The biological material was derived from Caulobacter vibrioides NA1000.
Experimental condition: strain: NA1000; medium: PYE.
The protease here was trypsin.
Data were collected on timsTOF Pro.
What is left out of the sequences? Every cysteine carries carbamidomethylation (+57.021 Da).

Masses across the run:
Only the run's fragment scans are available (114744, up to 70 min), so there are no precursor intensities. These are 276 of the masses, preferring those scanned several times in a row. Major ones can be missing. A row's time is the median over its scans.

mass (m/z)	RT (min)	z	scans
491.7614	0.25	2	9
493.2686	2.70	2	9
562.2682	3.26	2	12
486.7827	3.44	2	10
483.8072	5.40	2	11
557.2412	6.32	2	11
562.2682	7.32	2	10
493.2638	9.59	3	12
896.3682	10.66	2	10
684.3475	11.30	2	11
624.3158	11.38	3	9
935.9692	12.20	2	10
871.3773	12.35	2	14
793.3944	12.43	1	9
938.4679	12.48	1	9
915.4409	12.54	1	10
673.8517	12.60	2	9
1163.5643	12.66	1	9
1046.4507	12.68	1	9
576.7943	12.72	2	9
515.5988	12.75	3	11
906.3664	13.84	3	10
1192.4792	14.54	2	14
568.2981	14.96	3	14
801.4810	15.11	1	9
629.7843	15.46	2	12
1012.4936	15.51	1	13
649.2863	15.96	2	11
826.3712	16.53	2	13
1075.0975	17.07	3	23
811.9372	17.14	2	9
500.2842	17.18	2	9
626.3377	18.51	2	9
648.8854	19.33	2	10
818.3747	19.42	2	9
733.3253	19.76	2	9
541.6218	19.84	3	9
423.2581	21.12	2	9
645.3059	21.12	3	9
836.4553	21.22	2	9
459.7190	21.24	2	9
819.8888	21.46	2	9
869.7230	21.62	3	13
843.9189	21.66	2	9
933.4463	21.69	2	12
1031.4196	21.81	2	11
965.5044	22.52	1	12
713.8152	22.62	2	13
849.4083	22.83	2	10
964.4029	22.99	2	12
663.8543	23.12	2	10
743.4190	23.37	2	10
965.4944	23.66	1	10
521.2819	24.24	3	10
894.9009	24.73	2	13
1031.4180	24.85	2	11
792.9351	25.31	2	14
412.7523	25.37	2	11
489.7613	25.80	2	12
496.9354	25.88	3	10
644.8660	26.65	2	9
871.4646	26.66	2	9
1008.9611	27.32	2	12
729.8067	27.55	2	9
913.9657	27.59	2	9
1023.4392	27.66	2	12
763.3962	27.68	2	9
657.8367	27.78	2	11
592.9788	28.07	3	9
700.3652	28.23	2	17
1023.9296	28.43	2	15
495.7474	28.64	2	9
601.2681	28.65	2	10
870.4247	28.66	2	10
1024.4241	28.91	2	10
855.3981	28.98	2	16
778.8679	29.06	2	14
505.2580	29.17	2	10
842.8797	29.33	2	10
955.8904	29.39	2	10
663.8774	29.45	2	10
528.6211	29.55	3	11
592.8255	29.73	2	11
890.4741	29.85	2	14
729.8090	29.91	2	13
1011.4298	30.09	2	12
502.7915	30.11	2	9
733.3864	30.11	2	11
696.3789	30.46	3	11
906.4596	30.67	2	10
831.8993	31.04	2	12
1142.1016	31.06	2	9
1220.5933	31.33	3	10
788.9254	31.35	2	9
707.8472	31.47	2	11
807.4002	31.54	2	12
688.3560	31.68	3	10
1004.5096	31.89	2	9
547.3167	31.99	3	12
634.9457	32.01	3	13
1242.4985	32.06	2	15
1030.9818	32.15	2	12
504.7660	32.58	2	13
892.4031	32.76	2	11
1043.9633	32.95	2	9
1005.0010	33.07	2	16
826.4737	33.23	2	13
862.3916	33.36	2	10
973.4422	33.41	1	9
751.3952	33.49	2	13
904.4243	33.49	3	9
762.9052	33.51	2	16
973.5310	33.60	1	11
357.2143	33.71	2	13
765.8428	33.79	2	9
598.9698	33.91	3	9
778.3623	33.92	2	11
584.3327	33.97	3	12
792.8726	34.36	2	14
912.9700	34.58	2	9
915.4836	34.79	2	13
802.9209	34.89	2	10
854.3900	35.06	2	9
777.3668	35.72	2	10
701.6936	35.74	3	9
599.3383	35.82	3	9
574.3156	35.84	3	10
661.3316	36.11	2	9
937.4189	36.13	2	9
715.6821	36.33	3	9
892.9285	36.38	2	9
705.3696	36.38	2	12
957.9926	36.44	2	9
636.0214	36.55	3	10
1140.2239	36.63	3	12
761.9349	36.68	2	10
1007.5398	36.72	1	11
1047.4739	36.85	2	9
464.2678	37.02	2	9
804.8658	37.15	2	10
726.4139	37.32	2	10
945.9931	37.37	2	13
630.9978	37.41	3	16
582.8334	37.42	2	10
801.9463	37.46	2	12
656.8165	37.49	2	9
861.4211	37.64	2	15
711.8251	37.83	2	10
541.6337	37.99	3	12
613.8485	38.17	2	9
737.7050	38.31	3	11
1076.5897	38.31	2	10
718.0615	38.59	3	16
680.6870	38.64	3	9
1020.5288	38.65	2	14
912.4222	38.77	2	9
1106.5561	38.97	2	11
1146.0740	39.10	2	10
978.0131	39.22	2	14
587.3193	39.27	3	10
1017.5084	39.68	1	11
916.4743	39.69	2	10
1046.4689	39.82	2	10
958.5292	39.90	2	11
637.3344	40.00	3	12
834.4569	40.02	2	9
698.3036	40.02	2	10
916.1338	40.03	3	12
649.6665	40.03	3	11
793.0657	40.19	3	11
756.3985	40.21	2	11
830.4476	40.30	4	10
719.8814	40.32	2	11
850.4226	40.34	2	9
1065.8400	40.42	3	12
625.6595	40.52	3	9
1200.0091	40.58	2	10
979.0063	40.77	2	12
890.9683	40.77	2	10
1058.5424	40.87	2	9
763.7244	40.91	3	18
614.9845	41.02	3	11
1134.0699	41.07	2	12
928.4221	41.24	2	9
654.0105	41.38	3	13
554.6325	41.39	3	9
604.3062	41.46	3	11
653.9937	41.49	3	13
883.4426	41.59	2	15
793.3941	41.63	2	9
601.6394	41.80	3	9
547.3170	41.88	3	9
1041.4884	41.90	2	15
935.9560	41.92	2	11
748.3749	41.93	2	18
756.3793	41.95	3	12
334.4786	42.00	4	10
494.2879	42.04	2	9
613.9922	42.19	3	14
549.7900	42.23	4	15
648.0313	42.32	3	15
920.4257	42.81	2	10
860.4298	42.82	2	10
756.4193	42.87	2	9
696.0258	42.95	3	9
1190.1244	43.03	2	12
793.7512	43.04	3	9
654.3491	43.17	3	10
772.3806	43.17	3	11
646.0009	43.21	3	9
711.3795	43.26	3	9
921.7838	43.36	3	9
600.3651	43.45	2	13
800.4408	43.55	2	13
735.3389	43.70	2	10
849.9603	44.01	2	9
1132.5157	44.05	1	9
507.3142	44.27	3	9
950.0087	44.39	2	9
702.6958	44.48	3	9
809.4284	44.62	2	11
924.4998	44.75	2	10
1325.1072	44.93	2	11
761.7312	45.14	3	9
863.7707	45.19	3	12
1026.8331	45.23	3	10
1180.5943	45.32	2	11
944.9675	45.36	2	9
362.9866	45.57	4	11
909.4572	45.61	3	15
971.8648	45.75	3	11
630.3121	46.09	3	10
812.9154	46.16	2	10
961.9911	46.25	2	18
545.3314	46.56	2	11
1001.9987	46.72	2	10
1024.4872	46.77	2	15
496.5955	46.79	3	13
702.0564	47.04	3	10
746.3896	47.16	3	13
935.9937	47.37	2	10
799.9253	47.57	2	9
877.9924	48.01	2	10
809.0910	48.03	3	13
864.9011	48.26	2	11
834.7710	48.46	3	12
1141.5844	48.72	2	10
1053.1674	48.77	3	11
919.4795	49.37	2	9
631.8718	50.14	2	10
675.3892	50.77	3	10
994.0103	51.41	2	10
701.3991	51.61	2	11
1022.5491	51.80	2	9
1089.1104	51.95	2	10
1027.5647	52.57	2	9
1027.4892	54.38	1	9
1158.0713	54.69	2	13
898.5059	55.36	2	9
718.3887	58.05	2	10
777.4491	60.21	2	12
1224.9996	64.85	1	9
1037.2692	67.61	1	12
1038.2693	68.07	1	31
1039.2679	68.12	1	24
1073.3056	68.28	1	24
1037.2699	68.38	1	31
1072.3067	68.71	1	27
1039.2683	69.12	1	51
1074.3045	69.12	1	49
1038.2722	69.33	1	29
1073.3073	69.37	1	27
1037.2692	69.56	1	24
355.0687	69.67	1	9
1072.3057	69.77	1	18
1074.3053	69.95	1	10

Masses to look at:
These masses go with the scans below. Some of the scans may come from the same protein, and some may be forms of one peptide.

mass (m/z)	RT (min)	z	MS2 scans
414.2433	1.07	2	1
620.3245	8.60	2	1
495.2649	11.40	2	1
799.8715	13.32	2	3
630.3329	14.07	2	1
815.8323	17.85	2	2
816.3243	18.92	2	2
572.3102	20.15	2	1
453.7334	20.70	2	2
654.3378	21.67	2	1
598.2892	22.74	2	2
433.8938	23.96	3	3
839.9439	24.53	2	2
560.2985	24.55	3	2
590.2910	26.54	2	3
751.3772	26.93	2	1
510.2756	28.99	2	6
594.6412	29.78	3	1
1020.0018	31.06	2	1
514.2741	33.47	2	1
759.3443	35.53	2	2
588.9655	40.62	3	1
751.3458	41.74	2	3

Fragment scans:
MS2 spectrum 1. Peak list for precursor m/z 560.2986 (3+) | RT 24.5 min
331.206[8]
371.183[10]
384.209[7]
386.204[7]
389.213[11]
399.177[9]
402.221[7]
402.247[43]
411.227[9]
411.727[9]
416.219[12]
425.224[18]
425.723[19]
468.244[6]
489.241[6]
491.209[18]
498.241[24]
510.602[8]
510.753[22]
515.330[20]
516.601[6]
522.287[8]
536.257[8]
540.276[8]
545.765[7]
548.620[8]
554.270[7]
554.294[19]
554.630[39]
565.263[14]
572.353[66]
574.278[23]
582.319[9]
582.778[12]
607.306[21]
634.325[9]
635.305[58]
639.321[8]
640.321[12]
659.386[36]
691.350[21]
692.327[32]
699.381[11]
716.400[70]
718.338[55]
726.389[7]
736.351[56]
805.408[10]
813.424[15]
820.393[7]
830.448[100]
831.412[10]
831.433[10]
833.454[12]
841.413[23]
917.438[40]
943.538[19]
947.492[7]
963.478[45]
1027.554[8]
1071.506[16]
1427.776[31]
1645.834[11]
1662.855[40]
Candidate: GGHFVHTLNGSGLAVGR
Probability: 0.99
From: Serine--tRNA ligase (serS, B8GX53)
Labelled peaks: 331.206 [y3], 402.247 [y4], 515.330 [y5], 572.353 [y6], 659.386 [y7], 716.400 [y8], 830.448 [y9], 943.538 [y10], 1427.776 [y14], 522.287 [y15+++], 399.177 [b4], 498.241 [b5], 635.305 [b6], 736.351 [b7], 425.224 [b8++], 963.478 [b9], 510.753 [b10++], 554.270 [b11++], 582.778 [b12++], 639.321 [b13++], 699.381 [y8-NH3], 813.424 [y9-NH3], 1027.554 [y11-NH3], 582.319 [y12-H2O++], 718.338 [b7-H2O], 831.433 [b8-H2O], 416.219 [b8-H2O++], 545.765 [b11-NH3++], 371.183 [a4], 607.306 [a6], 554.294 [prec-H2O+++], 554.630 [prec-NH3+++], 386.204 [internal TLNG], 425.723 [b8++ iso1]

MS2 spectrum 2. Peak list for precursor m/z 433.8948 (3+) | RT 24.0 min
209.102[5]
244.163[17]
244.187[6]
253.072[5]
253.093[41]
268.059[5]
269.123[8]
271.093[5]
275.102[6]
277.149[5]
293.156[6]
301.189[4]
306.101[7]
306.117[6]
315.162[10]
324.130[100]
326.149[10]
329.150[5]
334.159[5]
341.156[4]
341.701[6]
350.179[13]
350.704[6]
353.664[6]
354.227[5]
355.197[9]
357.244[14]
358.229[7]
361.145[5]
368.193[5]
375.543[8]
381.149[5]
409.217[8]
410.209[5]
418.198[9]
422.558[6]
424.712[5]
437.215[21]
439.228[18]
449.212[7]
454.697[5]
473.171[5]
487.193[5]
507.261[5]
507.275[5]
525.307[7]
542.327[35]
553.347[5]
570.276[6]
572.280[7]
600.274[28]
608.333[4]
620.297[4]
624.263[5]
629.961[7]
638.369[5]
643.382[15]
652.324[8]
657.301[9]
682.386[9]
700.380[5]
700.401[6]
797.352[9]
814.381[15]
Candidate: DHALYGTGQLPK
Probability: 0.99
From: Serine--tRNA ligase (serS, B8GX53)
Labelled peaks: 244.163 [y2], 357.244 [y3], 542.327 [y5], 643.382 [y6], 700.401 [y7], 350.704 [y7++], 253.093 [b2], 324.130 [b3], 437.215 [b4], 600.274 [b5], 657.301 [b6], 329.150 [b6++], 525.307 [y5-NH3], 682.386 [y7-H2O], 341.701 [y7-H2O++], 306.117 [b3-H2O], 797.352 [b8-H2O], 409.217 [a4], 572.280 [a5], 209.102 [internal HA]

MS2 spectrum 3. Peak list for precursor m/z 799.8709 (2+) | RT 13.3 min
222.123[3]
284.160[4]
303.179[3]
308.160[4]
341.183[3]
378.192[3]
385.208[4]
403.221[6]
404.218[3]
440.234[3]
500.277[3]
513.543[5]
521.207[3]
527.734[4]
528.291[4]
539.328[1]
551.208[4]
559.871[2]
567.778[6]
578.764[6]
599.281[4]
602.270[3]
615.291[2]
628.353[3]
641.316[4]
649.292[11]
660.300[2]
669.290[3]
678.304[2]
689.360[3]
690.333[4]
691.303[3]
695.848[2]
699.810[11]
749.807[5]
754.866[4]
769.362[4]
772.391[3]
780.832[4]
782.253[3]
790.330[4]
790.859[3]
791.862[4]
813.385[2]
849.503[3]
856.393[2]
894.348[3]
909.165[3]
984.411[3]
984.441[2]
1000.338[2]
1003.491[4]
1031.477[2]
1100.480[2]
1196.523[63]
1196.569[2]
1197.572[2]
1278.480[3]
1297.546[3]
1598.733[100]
Candidate: SITTPDQSEAEHQR
Probability: 0.99
From: Serine--tRNA ligase (serS, B8GX53)
Labelled peaks: 303.179 [y2], 440.234 [y3], 769.362 [y6], 856.393 [y7], 984.441 [y8], 1196.523 [y10], 649.292 [y11++], 699.810 [y12++], 403.221 [b4], 500.277 [b5], 615.291 [b6], 691.303 [y12-NH3++], 284.160 [b3-H2O], 385.208 [b4-H2O], 790.859 [prec-H2O++], 1598.733 [prec]

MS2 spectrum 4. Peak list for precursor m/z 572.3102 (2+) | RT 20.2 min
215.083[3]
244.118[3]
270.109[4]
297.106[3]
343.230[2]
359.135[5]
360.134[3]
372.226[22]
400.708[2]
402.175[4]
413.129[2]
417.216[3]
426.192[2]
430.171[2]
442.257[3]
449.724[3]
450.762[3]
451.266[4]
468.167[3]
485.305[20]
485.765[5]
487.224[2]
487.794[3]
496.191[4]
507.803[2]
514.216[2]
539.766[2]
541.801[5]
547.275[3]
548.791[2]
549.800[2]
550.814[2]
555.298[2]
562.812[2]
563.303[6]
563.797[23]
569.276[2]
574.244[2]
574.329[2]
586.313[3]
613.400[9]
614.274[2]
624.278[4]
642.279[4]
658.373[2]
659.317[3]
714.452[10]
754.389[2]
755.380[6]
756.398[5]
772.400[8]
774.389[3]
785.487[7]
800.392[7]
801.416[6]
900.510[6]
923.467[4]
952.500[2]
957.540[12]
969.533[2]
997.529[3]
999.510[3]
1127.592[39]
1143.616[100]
Candidate: WGDATKLPAGK
Probability: 0.99
From: Serine--tRNA ligase (serS, B8GX53)
Labelled peaks: 372.226 [y4], 485.305 [y5], 613.400 [y6], 714.452 [y7], 785.487 [y8], 900.510 [y9], 450.762 [y9++], 957.540 [y10], 359.135 [b3], 430.171 [b4], 659.317 [b6], 772.400 [b7], 997.529 [b10], 442.257 [y9-NH3++], 642.279 [b6-NH3], 754.389 [b7-H2O], 755.380 [b7-NH3], 923.467 [b9-NH3], 402.175 [a4], 563.303 [prec-H2O++], 563.797 [prec-NH3++], 1143.616 [prec]

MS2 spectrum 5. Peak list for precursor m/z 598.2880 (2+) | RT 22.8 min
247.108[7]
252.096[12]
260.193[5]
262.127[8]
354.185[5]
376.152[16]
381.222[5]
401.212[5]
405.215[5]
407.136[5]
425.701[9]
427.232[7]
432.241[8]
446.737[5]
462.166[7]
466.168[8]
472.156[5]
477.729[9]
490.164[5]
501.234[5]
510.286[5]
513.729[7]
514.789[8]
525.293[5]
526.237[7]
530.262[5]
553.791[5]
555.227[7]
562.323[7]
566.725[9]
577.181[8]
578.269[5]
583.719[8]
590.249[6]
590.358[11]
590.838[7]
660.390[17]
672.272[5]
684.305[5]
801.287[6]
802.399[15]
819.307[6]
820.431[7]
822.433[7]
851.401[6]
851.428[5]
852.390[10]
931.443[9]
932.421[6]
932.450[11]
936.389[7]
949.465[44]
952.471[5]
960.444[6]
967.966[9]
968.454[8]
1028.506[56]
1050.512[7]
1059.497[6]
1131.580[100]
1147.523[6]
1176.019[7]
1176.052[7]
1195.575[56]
Candidate: M[Oxidation]VECAETVLK
Probability: 0.90
From: Serine--tRNA ligase (serS, B8GX53)
Labelled peaks: 260.193 [y2], 660.390 [y6], 820.431 [y7], 949.465 [y8], 247.108 [b2], 376.152 [b3], 936.389 [b8], 802.399 [y7-H2O], 931.443 [y8-H2O], 932.450 [y8-NH3], 819.307 [b7-H2O], 462.166 [internal CAET]

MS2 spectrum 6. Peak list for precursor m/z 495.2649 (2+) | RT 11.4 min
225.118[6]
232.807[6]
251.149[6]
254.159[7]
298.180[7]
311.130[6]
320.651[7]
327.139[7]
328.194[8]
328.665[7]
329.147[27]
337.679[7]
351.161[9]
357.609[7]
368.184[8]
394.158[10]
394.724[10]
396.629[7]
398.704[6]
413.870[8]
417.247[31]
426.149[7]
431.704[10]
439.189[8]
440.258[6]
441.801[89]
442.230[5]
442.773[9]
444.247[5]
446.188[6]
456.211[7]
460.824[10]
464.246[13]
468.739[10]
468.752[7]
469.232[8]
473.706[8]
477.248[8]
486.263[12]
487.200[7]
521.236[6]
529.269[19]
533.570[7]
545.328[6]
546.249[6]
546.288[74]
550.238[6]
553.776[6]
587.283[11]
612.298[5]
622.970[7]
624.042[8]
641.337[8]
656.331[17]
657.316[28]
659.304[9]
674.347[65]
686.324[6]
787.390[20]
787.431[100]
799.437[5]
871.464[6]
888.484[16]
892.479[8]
Candidate: TTLQEAQAK
Probability: 0.99
From: Serine--tRNA ligase (serS, B8GX53)
Labelled peaks: 417.247 [y4], 546.288 [y5], 674.347 [y6], 337.679 [y6++], 787.431 [y7], 888.484 [y8], 444.247 [b4], 529.269 [y5-NH3], 656.331 [y6-H2O], 657.316 [y6-NH3], 871.464 [y8-NH3], 298.180 [b3-H2O], 486.263 [prec-H2O++], 329.147 [internal QEA], 442.230 [internal LQEA]

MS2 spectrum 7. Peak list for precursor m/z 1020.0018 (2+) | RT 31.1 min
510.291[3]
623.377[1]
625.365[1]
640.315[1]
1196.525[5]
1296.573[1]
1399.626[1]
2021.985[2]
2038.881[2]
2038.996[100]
Candidate: VELVSITTPDQSEAEHQR
Probability: 0.60
From: Serine--tRNA ligase (serS, B8GX53), if the peptide is right
Labelled peaks: 640.315 [y5], 1196.525 [y10], 510.291 [b5-H2O], 623.377 [b6-H2O], 2038.996 [prec]

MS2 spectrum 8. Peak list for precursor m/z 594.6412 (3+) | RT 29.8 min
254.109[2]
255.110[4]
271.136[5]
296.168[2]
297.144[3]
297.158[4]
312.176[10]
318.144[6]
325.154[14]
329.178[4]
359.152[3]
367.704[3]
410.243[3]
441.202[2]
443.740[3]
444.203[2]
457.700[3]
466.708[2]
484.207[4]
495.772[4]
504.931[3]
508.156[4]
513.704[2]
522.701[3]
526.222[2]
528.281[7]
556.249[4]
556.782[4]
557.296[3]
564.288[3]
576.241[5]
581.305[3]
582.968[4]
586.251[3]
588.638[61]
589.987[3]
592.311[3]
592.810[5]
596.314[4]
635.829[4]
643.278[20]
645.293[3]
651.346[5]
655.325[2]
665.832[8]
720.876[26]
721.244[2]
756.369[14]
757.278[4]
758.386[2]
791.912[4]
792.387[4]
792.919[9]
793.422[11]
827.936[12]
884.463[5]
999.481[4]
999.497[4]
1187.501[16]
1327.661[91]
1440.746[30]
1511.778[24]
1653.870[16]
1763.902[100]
Candidate: QAAAIGSALDKLSDEHR
Probability: 0.99
From: Serine--tRNA ligase (serS, B8GX53)
Labelled peaks: 312.176 [y2], 556.249 [y4], 643.278 [y5], 756.369 [y6], 884.463 [y7], 999.481 [y8], 556.782 [y9++], 592.311 [y10++], 635.829 [y11++], 1327.661 [y12], 1440.746 [y13], 720.876 [y13++], 1511.778 [y14], 791.912 [y15++], 528.281 [y15+++], 1653.870 [y16], 271.136 [b3], 655.325 [y12-H2O++], 254.109 [b3-NH3], 325.154 [b4-NH3], 581.305 [b7-H2O], 588.638 [prec-H2O+++]

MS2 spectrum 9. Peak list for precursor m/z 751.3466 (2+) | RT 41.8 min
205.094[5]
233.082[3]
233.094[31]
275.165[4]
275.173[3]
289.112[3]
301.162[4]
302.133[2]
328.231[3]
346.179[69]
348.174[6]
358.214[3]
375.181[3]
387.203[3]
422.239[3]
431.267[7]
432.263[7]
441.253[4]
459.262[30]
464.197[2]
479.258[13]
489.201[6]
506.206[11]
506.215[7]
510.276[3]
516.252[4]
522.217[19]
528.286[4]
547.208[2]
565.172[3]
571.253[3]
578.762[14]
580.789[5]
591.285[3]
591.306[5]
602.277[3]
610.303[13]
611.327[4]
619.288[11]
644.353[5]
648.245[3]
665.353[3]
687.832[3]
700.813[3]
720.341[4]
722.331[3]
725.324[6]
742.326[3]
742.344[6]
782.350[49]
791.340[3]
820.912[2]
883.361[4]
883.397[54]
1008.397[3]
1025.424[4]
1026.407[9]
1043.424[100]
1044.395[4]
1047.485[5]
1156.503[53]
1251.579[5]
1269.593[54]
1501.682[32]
Candidate: TMLLCTGDMGFGAK
Probability: 0.99
From: Serine--tRNA ligase (serS, B8GX53)
Labelled peaks: 275.173 [y3], 422.239 [y4], 479.258 [y5], 610.303 [y6], 725.324 [y7], 782.350 [y8], 883.397 [y9], 1043.424 [y10], 522.217 [y10++], 1156.503 [y11], 578.762 [y11++], 1269.593 [y12], 700.813 [y13++], 233.094 [b2], 346.179 [b3], 459.262 [b4], 619.288 [b5], 720.341 [b6], 1025.424 [y10-H2O], 1026.407 [y10-NH3], 1251.579 [y12-H2O], 441.253 [b4-H2O], 431.267 [a4], 742.344 [prec-H2O++], 1501.682 [prec], 205.094 [internal GF], 358.214 [internal MLL], 387.203 [internal LLC]

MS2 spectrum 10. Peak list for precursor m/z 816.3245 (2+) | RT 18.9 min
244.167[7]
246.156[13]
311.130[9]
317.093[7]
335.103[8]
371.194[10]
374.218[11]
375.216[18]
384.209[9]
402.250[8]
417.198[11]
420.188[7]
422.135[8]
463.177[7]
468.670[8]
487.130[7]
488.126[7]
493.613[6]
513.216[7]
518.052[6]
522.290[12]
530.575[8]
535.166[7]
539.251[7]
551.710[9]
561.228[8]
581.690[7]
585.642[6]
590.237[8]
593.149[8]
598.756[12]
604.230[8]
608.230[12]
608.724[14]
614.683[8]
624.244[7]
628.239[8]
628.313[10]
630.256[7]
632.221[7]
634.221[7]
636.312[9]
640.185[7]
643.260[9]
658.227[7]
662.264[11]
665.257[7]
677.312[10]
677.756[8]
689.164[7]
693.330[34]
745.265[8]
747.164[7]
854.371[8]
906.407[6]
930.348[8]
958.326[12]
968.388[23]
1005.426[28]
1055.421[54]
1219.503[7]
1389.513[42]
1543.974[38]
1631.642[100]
Candidate: EISSCSN[Deamidated]CGDFQAR
Probability: 0.99
From: Serine--tRNA ligase (serS, B8GX53)
Labelled peaks: 246.156 [y2], 374.218 [y3], 636.312 [y5], 693.330 [y6], 968.388 [y8], 1055.421 [y9], 608.230 [y10++], 1389.513 [y12], 417.198 [b4], 1631.642 [prec], 317.093 [internal SSC-H2O], 335.103 [internal SSC], 422.135 [internal SSCS]

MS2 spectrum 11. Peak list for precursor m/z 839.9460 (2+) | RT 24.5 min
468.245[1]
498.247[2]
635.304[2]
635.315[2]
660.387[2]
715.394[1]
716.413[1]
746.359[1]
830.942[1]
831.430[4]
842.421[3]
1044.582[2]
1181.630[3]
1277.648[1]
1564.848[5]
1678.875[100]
The same neutral mass as scan 1, at another charge and at about the same time. Shared peaks include scan 1's b5, b6 and y8.
Candidate: GGHFVHTLNGSGLAVGR
Probability: 0.90
From: Serine--tRNA ligase (serS, B8GX53)
Labelled peaks: 716.413 [y8], 1044.582 [y11], 1181.630 [y12], 1564.848 [y15], 498.247 [b5], 635.304 [b6], 1277.648 [b13], 830.942 [prec-H2O++], 831.430 [prec-NH3++], 1678.875 [prec]

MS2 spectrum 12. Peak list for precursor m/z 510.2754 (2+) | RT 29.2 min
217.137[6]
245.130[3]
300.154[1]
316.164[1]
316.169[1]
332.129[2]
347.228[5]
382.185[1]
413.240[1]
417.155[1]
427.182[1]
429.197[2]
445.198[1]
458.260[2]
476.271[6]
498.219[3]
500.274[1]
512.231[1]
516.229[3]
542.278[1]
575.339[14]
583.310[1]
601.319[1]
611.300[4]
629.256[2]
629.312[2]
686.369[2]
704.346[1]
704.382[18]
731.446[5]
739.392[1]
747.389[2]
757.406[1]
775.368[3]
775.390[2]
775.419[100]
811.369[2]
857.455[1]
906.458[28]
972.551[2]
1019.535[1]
Candidate: LMAEVESLK
Probability: 0.99
From: Serine--tRNA ligase (serS, B8GX53)
Labelled peaks: 347.228 [y3], 476.271 [y4], 575.339 [y5], 704.382 [y6], 775.419 [y7], 906.458 [y8], 245.130 [b2], 316.169 [b3], 458.260 [y4-H2O], 686.369 [y6-H2O], 757.406 [y7-H2O], 217.137 [a2], 300.154 [internal AEV], 332.129 [internal MAE], 429.197 [internal AEVE]

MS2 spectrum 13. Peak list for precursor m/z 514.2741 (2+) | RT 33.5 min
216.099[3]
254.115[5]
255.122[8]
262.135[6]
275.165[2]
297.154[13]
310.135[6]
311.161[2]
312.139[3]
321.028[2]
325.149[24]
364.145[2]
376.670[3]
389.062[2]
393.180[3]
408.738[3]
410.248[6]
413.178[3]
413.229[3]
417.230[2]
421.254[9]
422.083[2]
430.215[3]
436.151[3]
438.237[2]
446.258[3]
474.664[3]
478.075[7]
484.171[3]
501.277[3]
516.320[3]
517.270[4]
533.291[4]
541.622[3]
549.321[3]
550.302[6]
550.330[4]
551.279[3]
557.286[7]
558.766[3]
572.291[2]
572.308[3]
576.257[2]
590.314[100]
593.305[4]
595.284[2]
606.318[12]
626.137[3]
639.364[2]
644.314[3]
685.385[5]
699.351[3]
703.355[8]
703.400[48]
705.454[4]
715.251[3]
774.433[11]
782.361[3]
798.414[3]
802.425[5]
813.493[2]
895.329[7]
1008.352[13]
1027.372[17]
Candidate: [Gln->pyro-Glu]-QAAAIGSALDK
Probability: 0.99
From: Serine--tRNA ligase (serS, B8GX53)
Labelled peaks: 262.135 [y2], 446.258 [y4], 533.291 [y5], 590.314 [y6], 703.400 [y7], 774.433 [y8], 254.115 [b3], 325.149 [b4], 438.237 [b5], 572.308 [y6-H2O], 685.385 [y7-H2O], 297.154 [a4]

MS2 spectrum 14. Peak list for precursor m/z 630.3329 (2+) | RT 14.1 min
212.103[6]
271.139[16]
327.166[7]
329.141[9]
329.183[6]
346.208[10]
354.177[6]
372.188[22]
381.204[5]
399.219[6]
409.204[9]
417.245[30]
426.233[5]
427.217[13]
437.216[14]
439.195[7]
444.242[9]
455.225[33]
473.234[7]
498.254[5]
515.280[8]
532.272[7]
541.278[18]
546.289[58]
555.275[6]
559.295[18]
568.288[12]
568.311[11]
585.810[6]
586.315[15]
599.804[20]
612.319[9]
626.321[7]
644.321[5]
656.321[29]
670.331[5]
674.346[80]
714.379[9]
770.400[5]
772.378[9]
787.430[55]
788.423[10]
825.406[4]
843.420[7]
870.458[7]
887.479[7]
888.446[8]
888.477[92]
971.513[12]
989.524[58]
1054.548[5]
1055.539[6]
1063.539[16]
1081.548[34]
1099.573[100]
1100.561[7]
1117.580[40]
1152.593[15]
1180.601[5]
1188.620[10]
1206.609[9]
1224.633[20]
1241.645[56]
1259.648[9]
Compared with scan 6, this peptide measures about 270.14 Da heavier. The peaks in common include scan 6's y4, y5, y6, y7 and y8. Shifted by that mass: scan 6's b4 to 714.379 (b7 here).
Candidate: AAQTTLQEAQAK
Probability: 0.99
From: Serine--tRNA ligase (serS, B8GX53)
Labelled peaks: 346.208 [y3], 417.245 [y4], 546.289 [y5], 674.346 [y6], 787.430 [y7], 888.477 [y8], 989.524 [y9], 1117.580 [y10], 559.295 [y10++], 1188.620 [y11], 271.139 [b3], 372.188 [b4], 473.234 [b5], 586.315 [b6], 714.379 [b7], 843.420 [b8], 329.183 [y3-NH3], 770.400 [y7-NH3], 971.513 [y9-H2O], 1099.573 [y10-H2O], 1100.561 [y10-NH3], 585.810 [y11-H2O++], 354.177 [b4-H2O], 455.225 [b5-H2O], 568.311 [b6-H2O], 825.406 [b8-H2O], 444.242 [internal QTTL]

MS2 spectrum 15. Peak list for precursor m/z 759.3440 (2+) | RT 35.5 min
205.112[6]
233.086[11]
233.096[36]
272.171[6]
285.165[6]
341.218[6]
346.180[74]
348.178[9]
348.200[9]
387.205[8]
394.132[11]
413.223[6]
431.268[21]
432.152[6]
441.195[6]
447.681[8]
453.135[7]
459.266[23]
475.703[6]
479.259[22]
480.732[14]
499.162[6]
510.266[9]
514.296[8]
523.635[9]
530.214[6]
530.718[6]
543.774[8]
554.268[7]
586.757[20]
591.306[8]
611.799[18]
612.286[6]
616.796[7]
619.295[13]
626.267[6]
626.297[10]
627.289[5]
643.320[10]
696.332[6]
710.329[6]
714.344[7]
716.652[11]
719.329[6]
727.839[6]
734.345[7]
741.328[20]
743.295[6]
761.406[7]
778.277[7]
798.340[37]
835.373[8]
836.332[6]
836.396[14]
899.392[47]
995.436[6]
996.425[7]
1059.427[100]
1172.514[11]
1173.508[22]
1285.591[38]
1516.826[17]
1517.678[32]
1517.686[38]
Relative to scan 9, this peptide measures about 15.99 Da heavier. Recurring here: scan 9's b2, b3, b4, b5 and y5. Shifted by that mass: scan 9's y6 to 626.297, y7 to 741.328, y8 to 798.340, y9 to 899.392, y10 to 1059.427.
Candidate: TMLLCTGDM[Oxidation]GFGAK
Probability: 0.99
From: Serine--tRNA ligase (serS, B8GX53)
Labelled peaks: 479.259 [y5], 626.297 [y6], 741.328 [y7], 798.340 [y8], 899.392 [y9], 1059.427 [y10], 530.214 [y10++], 1172.514 [y11], 586.757 [y11++], 1285.591 [y12], 233.096 [b2], 346.180 [b3], 459.266 [b4], 619.295 [b5], 734.345 [y8-CH4SO], 441.195 [y9-H2O++], 431.268 [a4], 1517.678 [prec], 387.205 [internal LLC], 530.718 [y10++ iso1]

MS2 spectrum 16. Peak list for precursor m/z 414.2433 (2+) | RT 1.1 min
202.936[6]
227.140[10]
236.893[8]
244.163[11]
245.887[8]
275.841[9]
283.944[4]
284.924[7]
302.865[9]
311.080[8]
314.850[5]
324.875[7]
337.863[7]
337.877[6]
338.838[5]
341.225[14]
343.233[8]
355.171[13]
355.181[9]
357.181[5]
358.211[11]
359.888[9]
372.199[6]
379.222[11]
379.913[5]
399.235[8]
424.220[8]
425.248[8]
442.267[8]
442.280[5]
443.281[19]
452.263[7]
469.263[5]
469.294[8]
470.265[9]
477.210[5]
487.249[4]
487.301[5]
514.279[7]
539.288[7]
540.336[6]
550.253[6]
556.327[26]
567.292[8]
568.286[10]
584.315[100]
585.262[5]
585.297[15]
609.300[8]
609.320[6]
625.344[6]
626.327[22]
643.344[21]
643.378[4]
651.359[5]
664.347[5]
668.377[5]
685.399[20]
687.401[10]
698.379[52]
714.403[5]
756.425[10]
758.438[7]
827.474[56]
Candidate: AIRENPK
Probability: 0.90
From: Serine--tRNA ligase (serS, B8GX53)
Labelled peaks: 244.163 [y2], 358.211 [y3], 487.249 [y4], 643.344 [y5], 756.425 [y6], 341.225 [b3], 470.265 [b4], 584.315 [b5], 227.140 [y2-NH3], 625.344 [y5-H2O], 626.327 [y5-NH3], 452.263 [b4-H2O], 567.292 [b5-NH3], 664.347 [b6-NH3]

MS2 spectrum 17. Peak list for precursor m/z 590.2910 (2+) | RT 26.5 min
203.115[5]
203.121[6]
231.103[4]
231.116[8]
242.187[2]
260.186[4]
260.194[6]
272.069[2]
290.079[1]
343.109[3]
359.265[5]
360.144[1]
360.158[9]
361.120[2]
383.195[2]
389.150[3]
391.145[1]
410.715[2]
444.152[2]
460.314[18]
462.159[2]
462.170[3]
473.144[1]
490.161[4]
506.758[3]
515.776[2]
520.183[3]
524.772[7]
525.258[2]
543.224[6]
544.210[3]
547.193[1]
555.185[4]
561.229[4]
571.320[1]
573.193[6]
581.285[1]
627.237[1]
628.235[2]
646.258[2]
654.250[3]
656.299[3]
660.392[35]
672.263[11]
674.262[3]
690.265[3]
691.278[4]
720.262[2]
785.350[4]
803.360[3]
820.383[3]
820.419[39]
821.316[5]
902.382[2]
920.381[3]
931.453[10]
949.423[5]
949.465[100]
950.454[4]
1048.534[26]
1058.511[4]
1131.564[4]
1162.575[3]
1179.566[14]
Against scan 5, this peptide measures about 15.99 Da lighter. Shared peaks include that scan's y2, y6, y7 and y8. Moved by the same mass: scan 5's b2 to 231.116, b3 to 360.158, b8 to 920.381.
Candidate: MVECAETVLK
Probability: 0.99
From: Serine--tRNA ligase (serS, B8GX53)
Labelled peaks: 260.194 [y2], 359.265 [y3], 460.314 [y4], 660.392 [y6], 820.419 [y7], 410.715 [y7++], 949.465 [y8], 1048.534 [y9], 524.772 [y9++], 231.116 [b2], 360.158 [b3], 520.183 [b4], 720.262 [b6], 821.316 [b7], 920.381 [b8], 242.187 [y2-H2O], 931.453 [y8-H2O], 902.382 [b8-H2O], 203.121 [a2], 581.285 [prec-H2O++], 1179.566 [prec], 272.069 [internal EC-H2O], 290.079 [internal EC], 343.109 [internal ECA-H2O], 361.120 [internal ECA], 389.150 [internal VEC], 490.161 [internal ECAE]

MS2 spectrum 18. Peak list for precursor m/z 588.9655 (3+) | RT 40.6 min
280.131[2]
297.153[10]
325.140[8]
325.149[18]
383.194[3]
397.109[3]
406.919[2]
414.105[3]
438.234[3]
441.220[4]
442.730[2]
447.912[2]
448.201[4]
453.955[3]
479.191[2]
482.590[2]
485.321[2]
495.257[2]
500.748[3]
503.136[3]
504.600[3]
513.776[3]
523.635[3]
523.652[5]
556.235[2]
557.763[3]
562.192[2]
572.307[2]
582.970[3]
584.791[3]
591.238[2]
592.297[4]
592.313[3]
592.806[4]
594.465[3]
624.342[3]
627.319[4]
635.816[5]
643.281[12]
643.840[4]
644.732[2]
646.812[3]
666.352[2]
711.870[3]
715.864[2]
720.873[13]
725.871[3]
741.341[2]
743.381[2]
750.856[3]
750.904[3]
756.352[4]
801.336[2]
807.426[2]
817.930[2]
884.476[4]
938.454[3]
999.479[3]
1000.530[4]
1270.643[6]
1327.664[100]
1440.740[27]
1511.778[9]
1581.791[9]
Against scan 8, the neutral mass is about 17.03 Da lighter. Shared peaks include that scan's y6, y8, y10++, y11++, y12, y13, y13++ and y14.
Candidate: [Gln->pyro-Glu]-QAAAIGSALDKLSDEHR
Probability: 0.99
From: Serine--tRNA ligase (serS, B8GX53)
Labelled peaks: 441.220 [y3], 643.281 [y5], 756.352 [y6], 442.730 [y7++], 999.479 [y8], 592.313 [y10++], 1270.643 [y11], 635.816 [y11++], 1327.664 [y12], 1440.740 [y13], 720.873 [y13++], 1511.778 [y14], 504.600 [y14+++], 325.149 [b4], 438.234 [b5], 495.257 [b6], 627.319 [y11-NH3++], 711.870 [y13-H2O++], 297.153 [a4], 582.970 [prec-H2O+++]

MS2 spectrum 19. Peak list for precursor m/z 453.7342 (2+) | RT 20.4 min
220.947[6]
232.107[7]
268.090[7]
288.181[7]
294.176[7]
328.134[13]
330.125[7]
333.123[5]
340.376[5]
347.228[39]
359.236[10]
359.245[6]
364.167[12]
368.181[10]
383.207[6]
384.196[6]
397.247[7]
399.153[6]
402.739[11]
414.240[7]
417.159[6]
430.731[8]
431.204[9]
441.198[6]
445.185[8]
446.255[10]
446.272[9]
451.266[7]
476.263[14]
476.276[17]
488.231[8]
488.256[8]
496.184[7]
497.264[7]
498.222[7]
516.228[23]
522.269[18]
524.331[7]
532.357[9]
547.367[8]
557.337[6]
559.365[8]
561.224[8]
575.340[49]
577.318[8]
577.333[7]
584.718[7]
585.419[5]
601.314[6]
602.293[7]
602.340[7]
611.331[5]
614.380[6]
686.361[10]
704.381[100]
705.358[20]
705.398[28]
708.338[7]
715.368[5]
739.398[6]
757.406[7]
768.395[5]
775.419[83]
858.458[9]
Against scan 12, the neutral mass is about 113.08 Da lighter. The peaks in common include scan 12's y3, y4, y5, y6 and y7.
Candidate: MAEVESLK
Probability: 0.99
From: Serine--tRNA ligase (serS, B8GX53)
Labelled peaks: 347.228 [y3], 476.276 [y4], 575.340 [y5], 704.381 [y6], 775.419 [y7], 757.406 [y7-H2O]

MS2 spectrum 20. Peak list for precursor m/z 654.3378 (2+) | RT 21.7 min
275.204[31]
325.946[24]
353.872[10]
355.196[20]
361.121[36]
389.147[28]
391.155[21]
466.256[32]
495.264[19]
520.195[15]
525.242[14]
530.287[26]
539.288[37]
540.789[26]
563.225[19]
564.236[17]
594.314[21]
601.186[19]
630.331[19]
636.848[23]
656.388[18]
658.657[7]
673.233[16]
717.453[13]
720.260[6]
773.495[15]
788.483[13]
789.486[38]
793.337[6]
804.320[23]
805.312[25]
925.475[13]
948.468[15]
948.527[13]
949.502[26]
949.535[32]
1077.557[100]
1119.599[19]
Compared with scan 17, this peptide measures about 128.09 Da heavier. The peaks in common include scan 17's b4 and b6. Moved by the same mass: that scan's y6 to 788.483 (y7 here), y7 to 948.527 (y8 here), y8 to 1077.557 (y9 here).
Candidate: MVECAETVLKK
Probability: 0.99
From: Serine--tRNA ligase (serS, B8GX53)
Labelled peaks: 275.204 [y2], 717.453 [y6], 788.483 [y7], 948.527 [y8], 1077.557 [y9], 539.288 [y9++], 520.195 [b4], 720.260 [b6], 466.256 [y8-NH3++], 530.287 [y9-H2O++], 361.121 [internal ECA], 389.147 [internal VEC]

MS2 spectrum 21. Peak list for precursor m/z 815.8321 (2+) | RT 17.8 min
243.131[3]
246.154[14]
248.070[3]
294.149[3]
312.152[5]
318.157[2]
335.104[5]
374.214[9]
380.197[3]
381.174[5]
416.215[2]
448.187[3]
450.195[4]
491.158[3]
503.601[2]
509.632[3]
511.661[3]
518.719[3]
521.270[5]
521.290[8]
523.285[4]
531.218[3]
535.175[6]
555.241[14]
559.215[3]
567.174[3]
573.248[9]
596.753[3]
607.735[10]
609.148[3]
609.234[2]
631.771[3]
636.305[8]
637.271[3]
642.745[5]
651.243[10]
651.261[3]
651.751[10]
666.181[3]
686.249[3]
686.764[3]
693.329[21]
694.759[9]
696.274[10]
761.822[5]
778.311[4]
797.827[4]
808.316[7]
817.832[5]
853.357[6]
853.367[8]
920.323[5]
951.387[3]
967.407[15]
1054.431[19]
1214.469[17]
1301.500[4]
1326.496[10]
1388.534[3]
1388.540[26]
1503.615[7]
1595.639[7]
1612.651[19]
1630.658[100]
Against scan 10, this peptide measures about 0.98 Da lighter. Shared peaks include scan 10's y2, y3, y5 and y6. Shifted by that mass, divided by the ion's charge: that scan's y8 to 967.407, y9 to 1054.431, y10++ to 607.735, y12 to 1388.534.
Candidate: EISSCSNCGDFQAR
Probability: 0.99
From: Serine--tRNA ligase (serS, B8GX53)
Labelled peaks: 246.154 [y2], 374.214 [y3], 521.290 [y4], 636.305 [y5], 693.329 [y6], 853.367 [y7], 967.407 [y8], 1054.431 [y9], 1214.469 [y10], 607.735 [y10++], 1301.500 [y11], 651.261 [y11++], 1388.534 [y12], 694.759 [y12++], 243.131 [b2], 778.311 [b7], 518.719 [y9-H2O++], 642.745 [y11-NH3++], 686.249 [y12-NH3++], 312.152 [b3-H2O], 559.215 [b5-H2O], 920.323 [b8-H2O], 1630.658 [prec], 335.104 [internal SSC], 448.187 [internal ISSC]

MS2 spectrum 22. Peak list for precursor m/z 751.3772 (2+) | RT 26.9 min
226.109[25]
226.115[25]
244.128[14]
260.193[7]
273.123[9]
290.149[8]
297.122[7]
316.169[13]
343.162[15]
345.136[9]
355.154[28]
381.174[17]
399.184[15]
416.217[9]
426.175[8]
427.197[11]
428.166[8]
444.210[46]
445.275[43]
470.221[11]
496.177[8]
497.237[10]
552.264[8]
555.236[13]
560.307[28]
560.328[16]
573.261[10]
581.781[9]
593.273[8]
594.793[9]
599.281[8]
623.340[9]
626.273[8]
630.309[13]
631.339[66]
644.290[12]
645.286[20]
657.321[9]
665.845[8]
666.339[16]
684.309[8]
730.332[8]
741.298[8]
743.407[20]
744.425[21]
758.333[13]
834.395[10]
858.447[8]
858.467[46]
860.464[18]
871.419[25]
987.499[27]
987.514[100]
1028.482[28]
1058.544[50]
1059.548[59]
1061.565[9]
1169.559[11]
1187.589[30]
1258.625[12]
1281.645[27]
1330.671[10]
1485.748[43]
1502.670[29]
Candidate: ATAAEAENLADGQLK
Probability: 0.99
From: Serine--tRNA ligase (serS, B8GX53)
Labelled peaks: 260.193 [y2], 445.275 [y4], 560.307 [y5], 631.339 [y6], 744.425 [y7], 858.467 [y8], 987.514 [y9], 1058.544 [y10], 1187.589 [y11], 1258.625 [y12], 244.128 [b3], 444.210 [b5], 644.290 [b7], 758.333 [b8], 871.419 [b9], 1169.559 [y11-H2O], 226.115 [b3-H2O], 497.237 [b6-H2O], 626.273 [b7-H2O], 741.298 [b8-NH3], 730.332 [a8], 343.162 [internal AAEA], 1059.548 [y10 iso1]

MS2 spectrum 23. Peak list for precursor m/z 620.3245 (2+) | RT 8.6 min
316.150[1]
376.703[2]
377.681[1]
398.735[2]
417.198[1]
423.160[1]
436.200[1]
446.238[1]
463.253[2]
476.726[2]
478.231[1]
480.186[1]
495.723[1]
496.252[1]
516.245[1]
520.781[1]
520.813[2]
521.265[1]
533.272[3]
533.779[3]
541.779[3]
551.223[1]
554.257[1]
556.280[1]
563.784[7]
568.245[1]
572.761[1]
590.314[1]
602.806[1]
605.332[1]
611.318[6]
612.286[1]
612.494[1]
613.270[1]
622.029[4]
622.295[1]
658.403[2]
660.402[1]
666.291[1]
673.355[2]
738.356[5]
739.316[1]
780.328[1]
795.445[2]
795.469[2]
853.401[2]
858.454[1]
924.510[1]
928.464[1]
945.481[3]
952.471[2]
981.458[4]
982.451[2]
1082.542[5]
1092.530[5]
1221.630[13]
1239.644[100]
Candidate: LSDEHRNQLK
Probability: 0.90
From: Serine--tRNA ligase (serS, B8GX53)
Labelled peaks: 658.403 [y5], 795.469 [y6], 924.510 [y7], 563.784 [y9++], 316.150 [b3], 738.356 [b6], 611.318 [prec-H2O++], 1239.644 [prec]

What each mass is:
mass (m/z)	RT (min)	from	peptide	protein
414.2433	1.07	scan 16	AIRENPK	serS
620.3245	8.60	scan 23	LSDEHRNQLK	serS
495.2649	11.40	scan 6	TTLQEAQAK	serS
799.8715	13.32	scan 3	SITTPDQSEAEHQR	serS
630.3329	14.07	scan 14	AAQTTLQEAQAK	serS
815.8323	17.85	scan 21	EISSCSNCGDFQAR	serS
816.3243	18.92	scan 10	EISSCSN[Deamidated]CGDFQAR	serS
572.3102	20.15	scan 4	WGDATKLPAGK	serS
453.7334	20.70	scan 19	MAEVESLK	serS
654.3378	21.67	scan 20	MVECAETVLKK	serS
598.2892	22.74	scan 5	M[Oxidation]VECAETVLK	serS
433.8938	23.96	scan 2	DHALYGTGQLPK	serS
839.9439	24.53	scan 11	GGHFVHTLNGSGLAVGR	serS
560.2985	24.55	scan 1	GGHFVHTLNGSGLAVGR	serS
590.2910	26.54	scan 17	MVECAETVLK	serS
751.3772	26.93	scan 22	ATAAEAENLADGQLK	serS
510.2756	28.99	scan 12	LMAEVESLK	serS
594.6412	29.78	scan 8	QAAAIGSALDKLSDEHR	serS
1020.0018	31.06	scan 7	VELVSITTPDQSEAEHQR (uncertain)	serS, if the peptide is right
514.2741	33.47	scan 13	[Gln->pyro-Glu]-QAAAIGSALDK	serS
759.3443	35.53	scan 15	TMLLCTGDM[Oxidation]GFGAK	serS
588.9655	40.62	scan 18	[Gln->pyro-Glu]-QAAAIGSALDKLSDEHR	serS
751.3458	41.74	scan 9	TMLLCTGDMGFGAK	serS

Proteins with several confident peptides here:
- Scans 1, 2, 3, 4, 5, 6, 8, 9, 10, 11, 12, 13, 14, 15, 16, 17, 18, 19, 20, 21, 22 and 23: 17 peptides of Serine--tRNA ligase (serS, B8GX53). These scans cover residues 6-12, 39-50, 73-81, 85-99, 128-138, 207-218, 241-261, 343-367, 374-387, 404-417 and 430-446 of its 482 residues. Scan 7 may belong here too.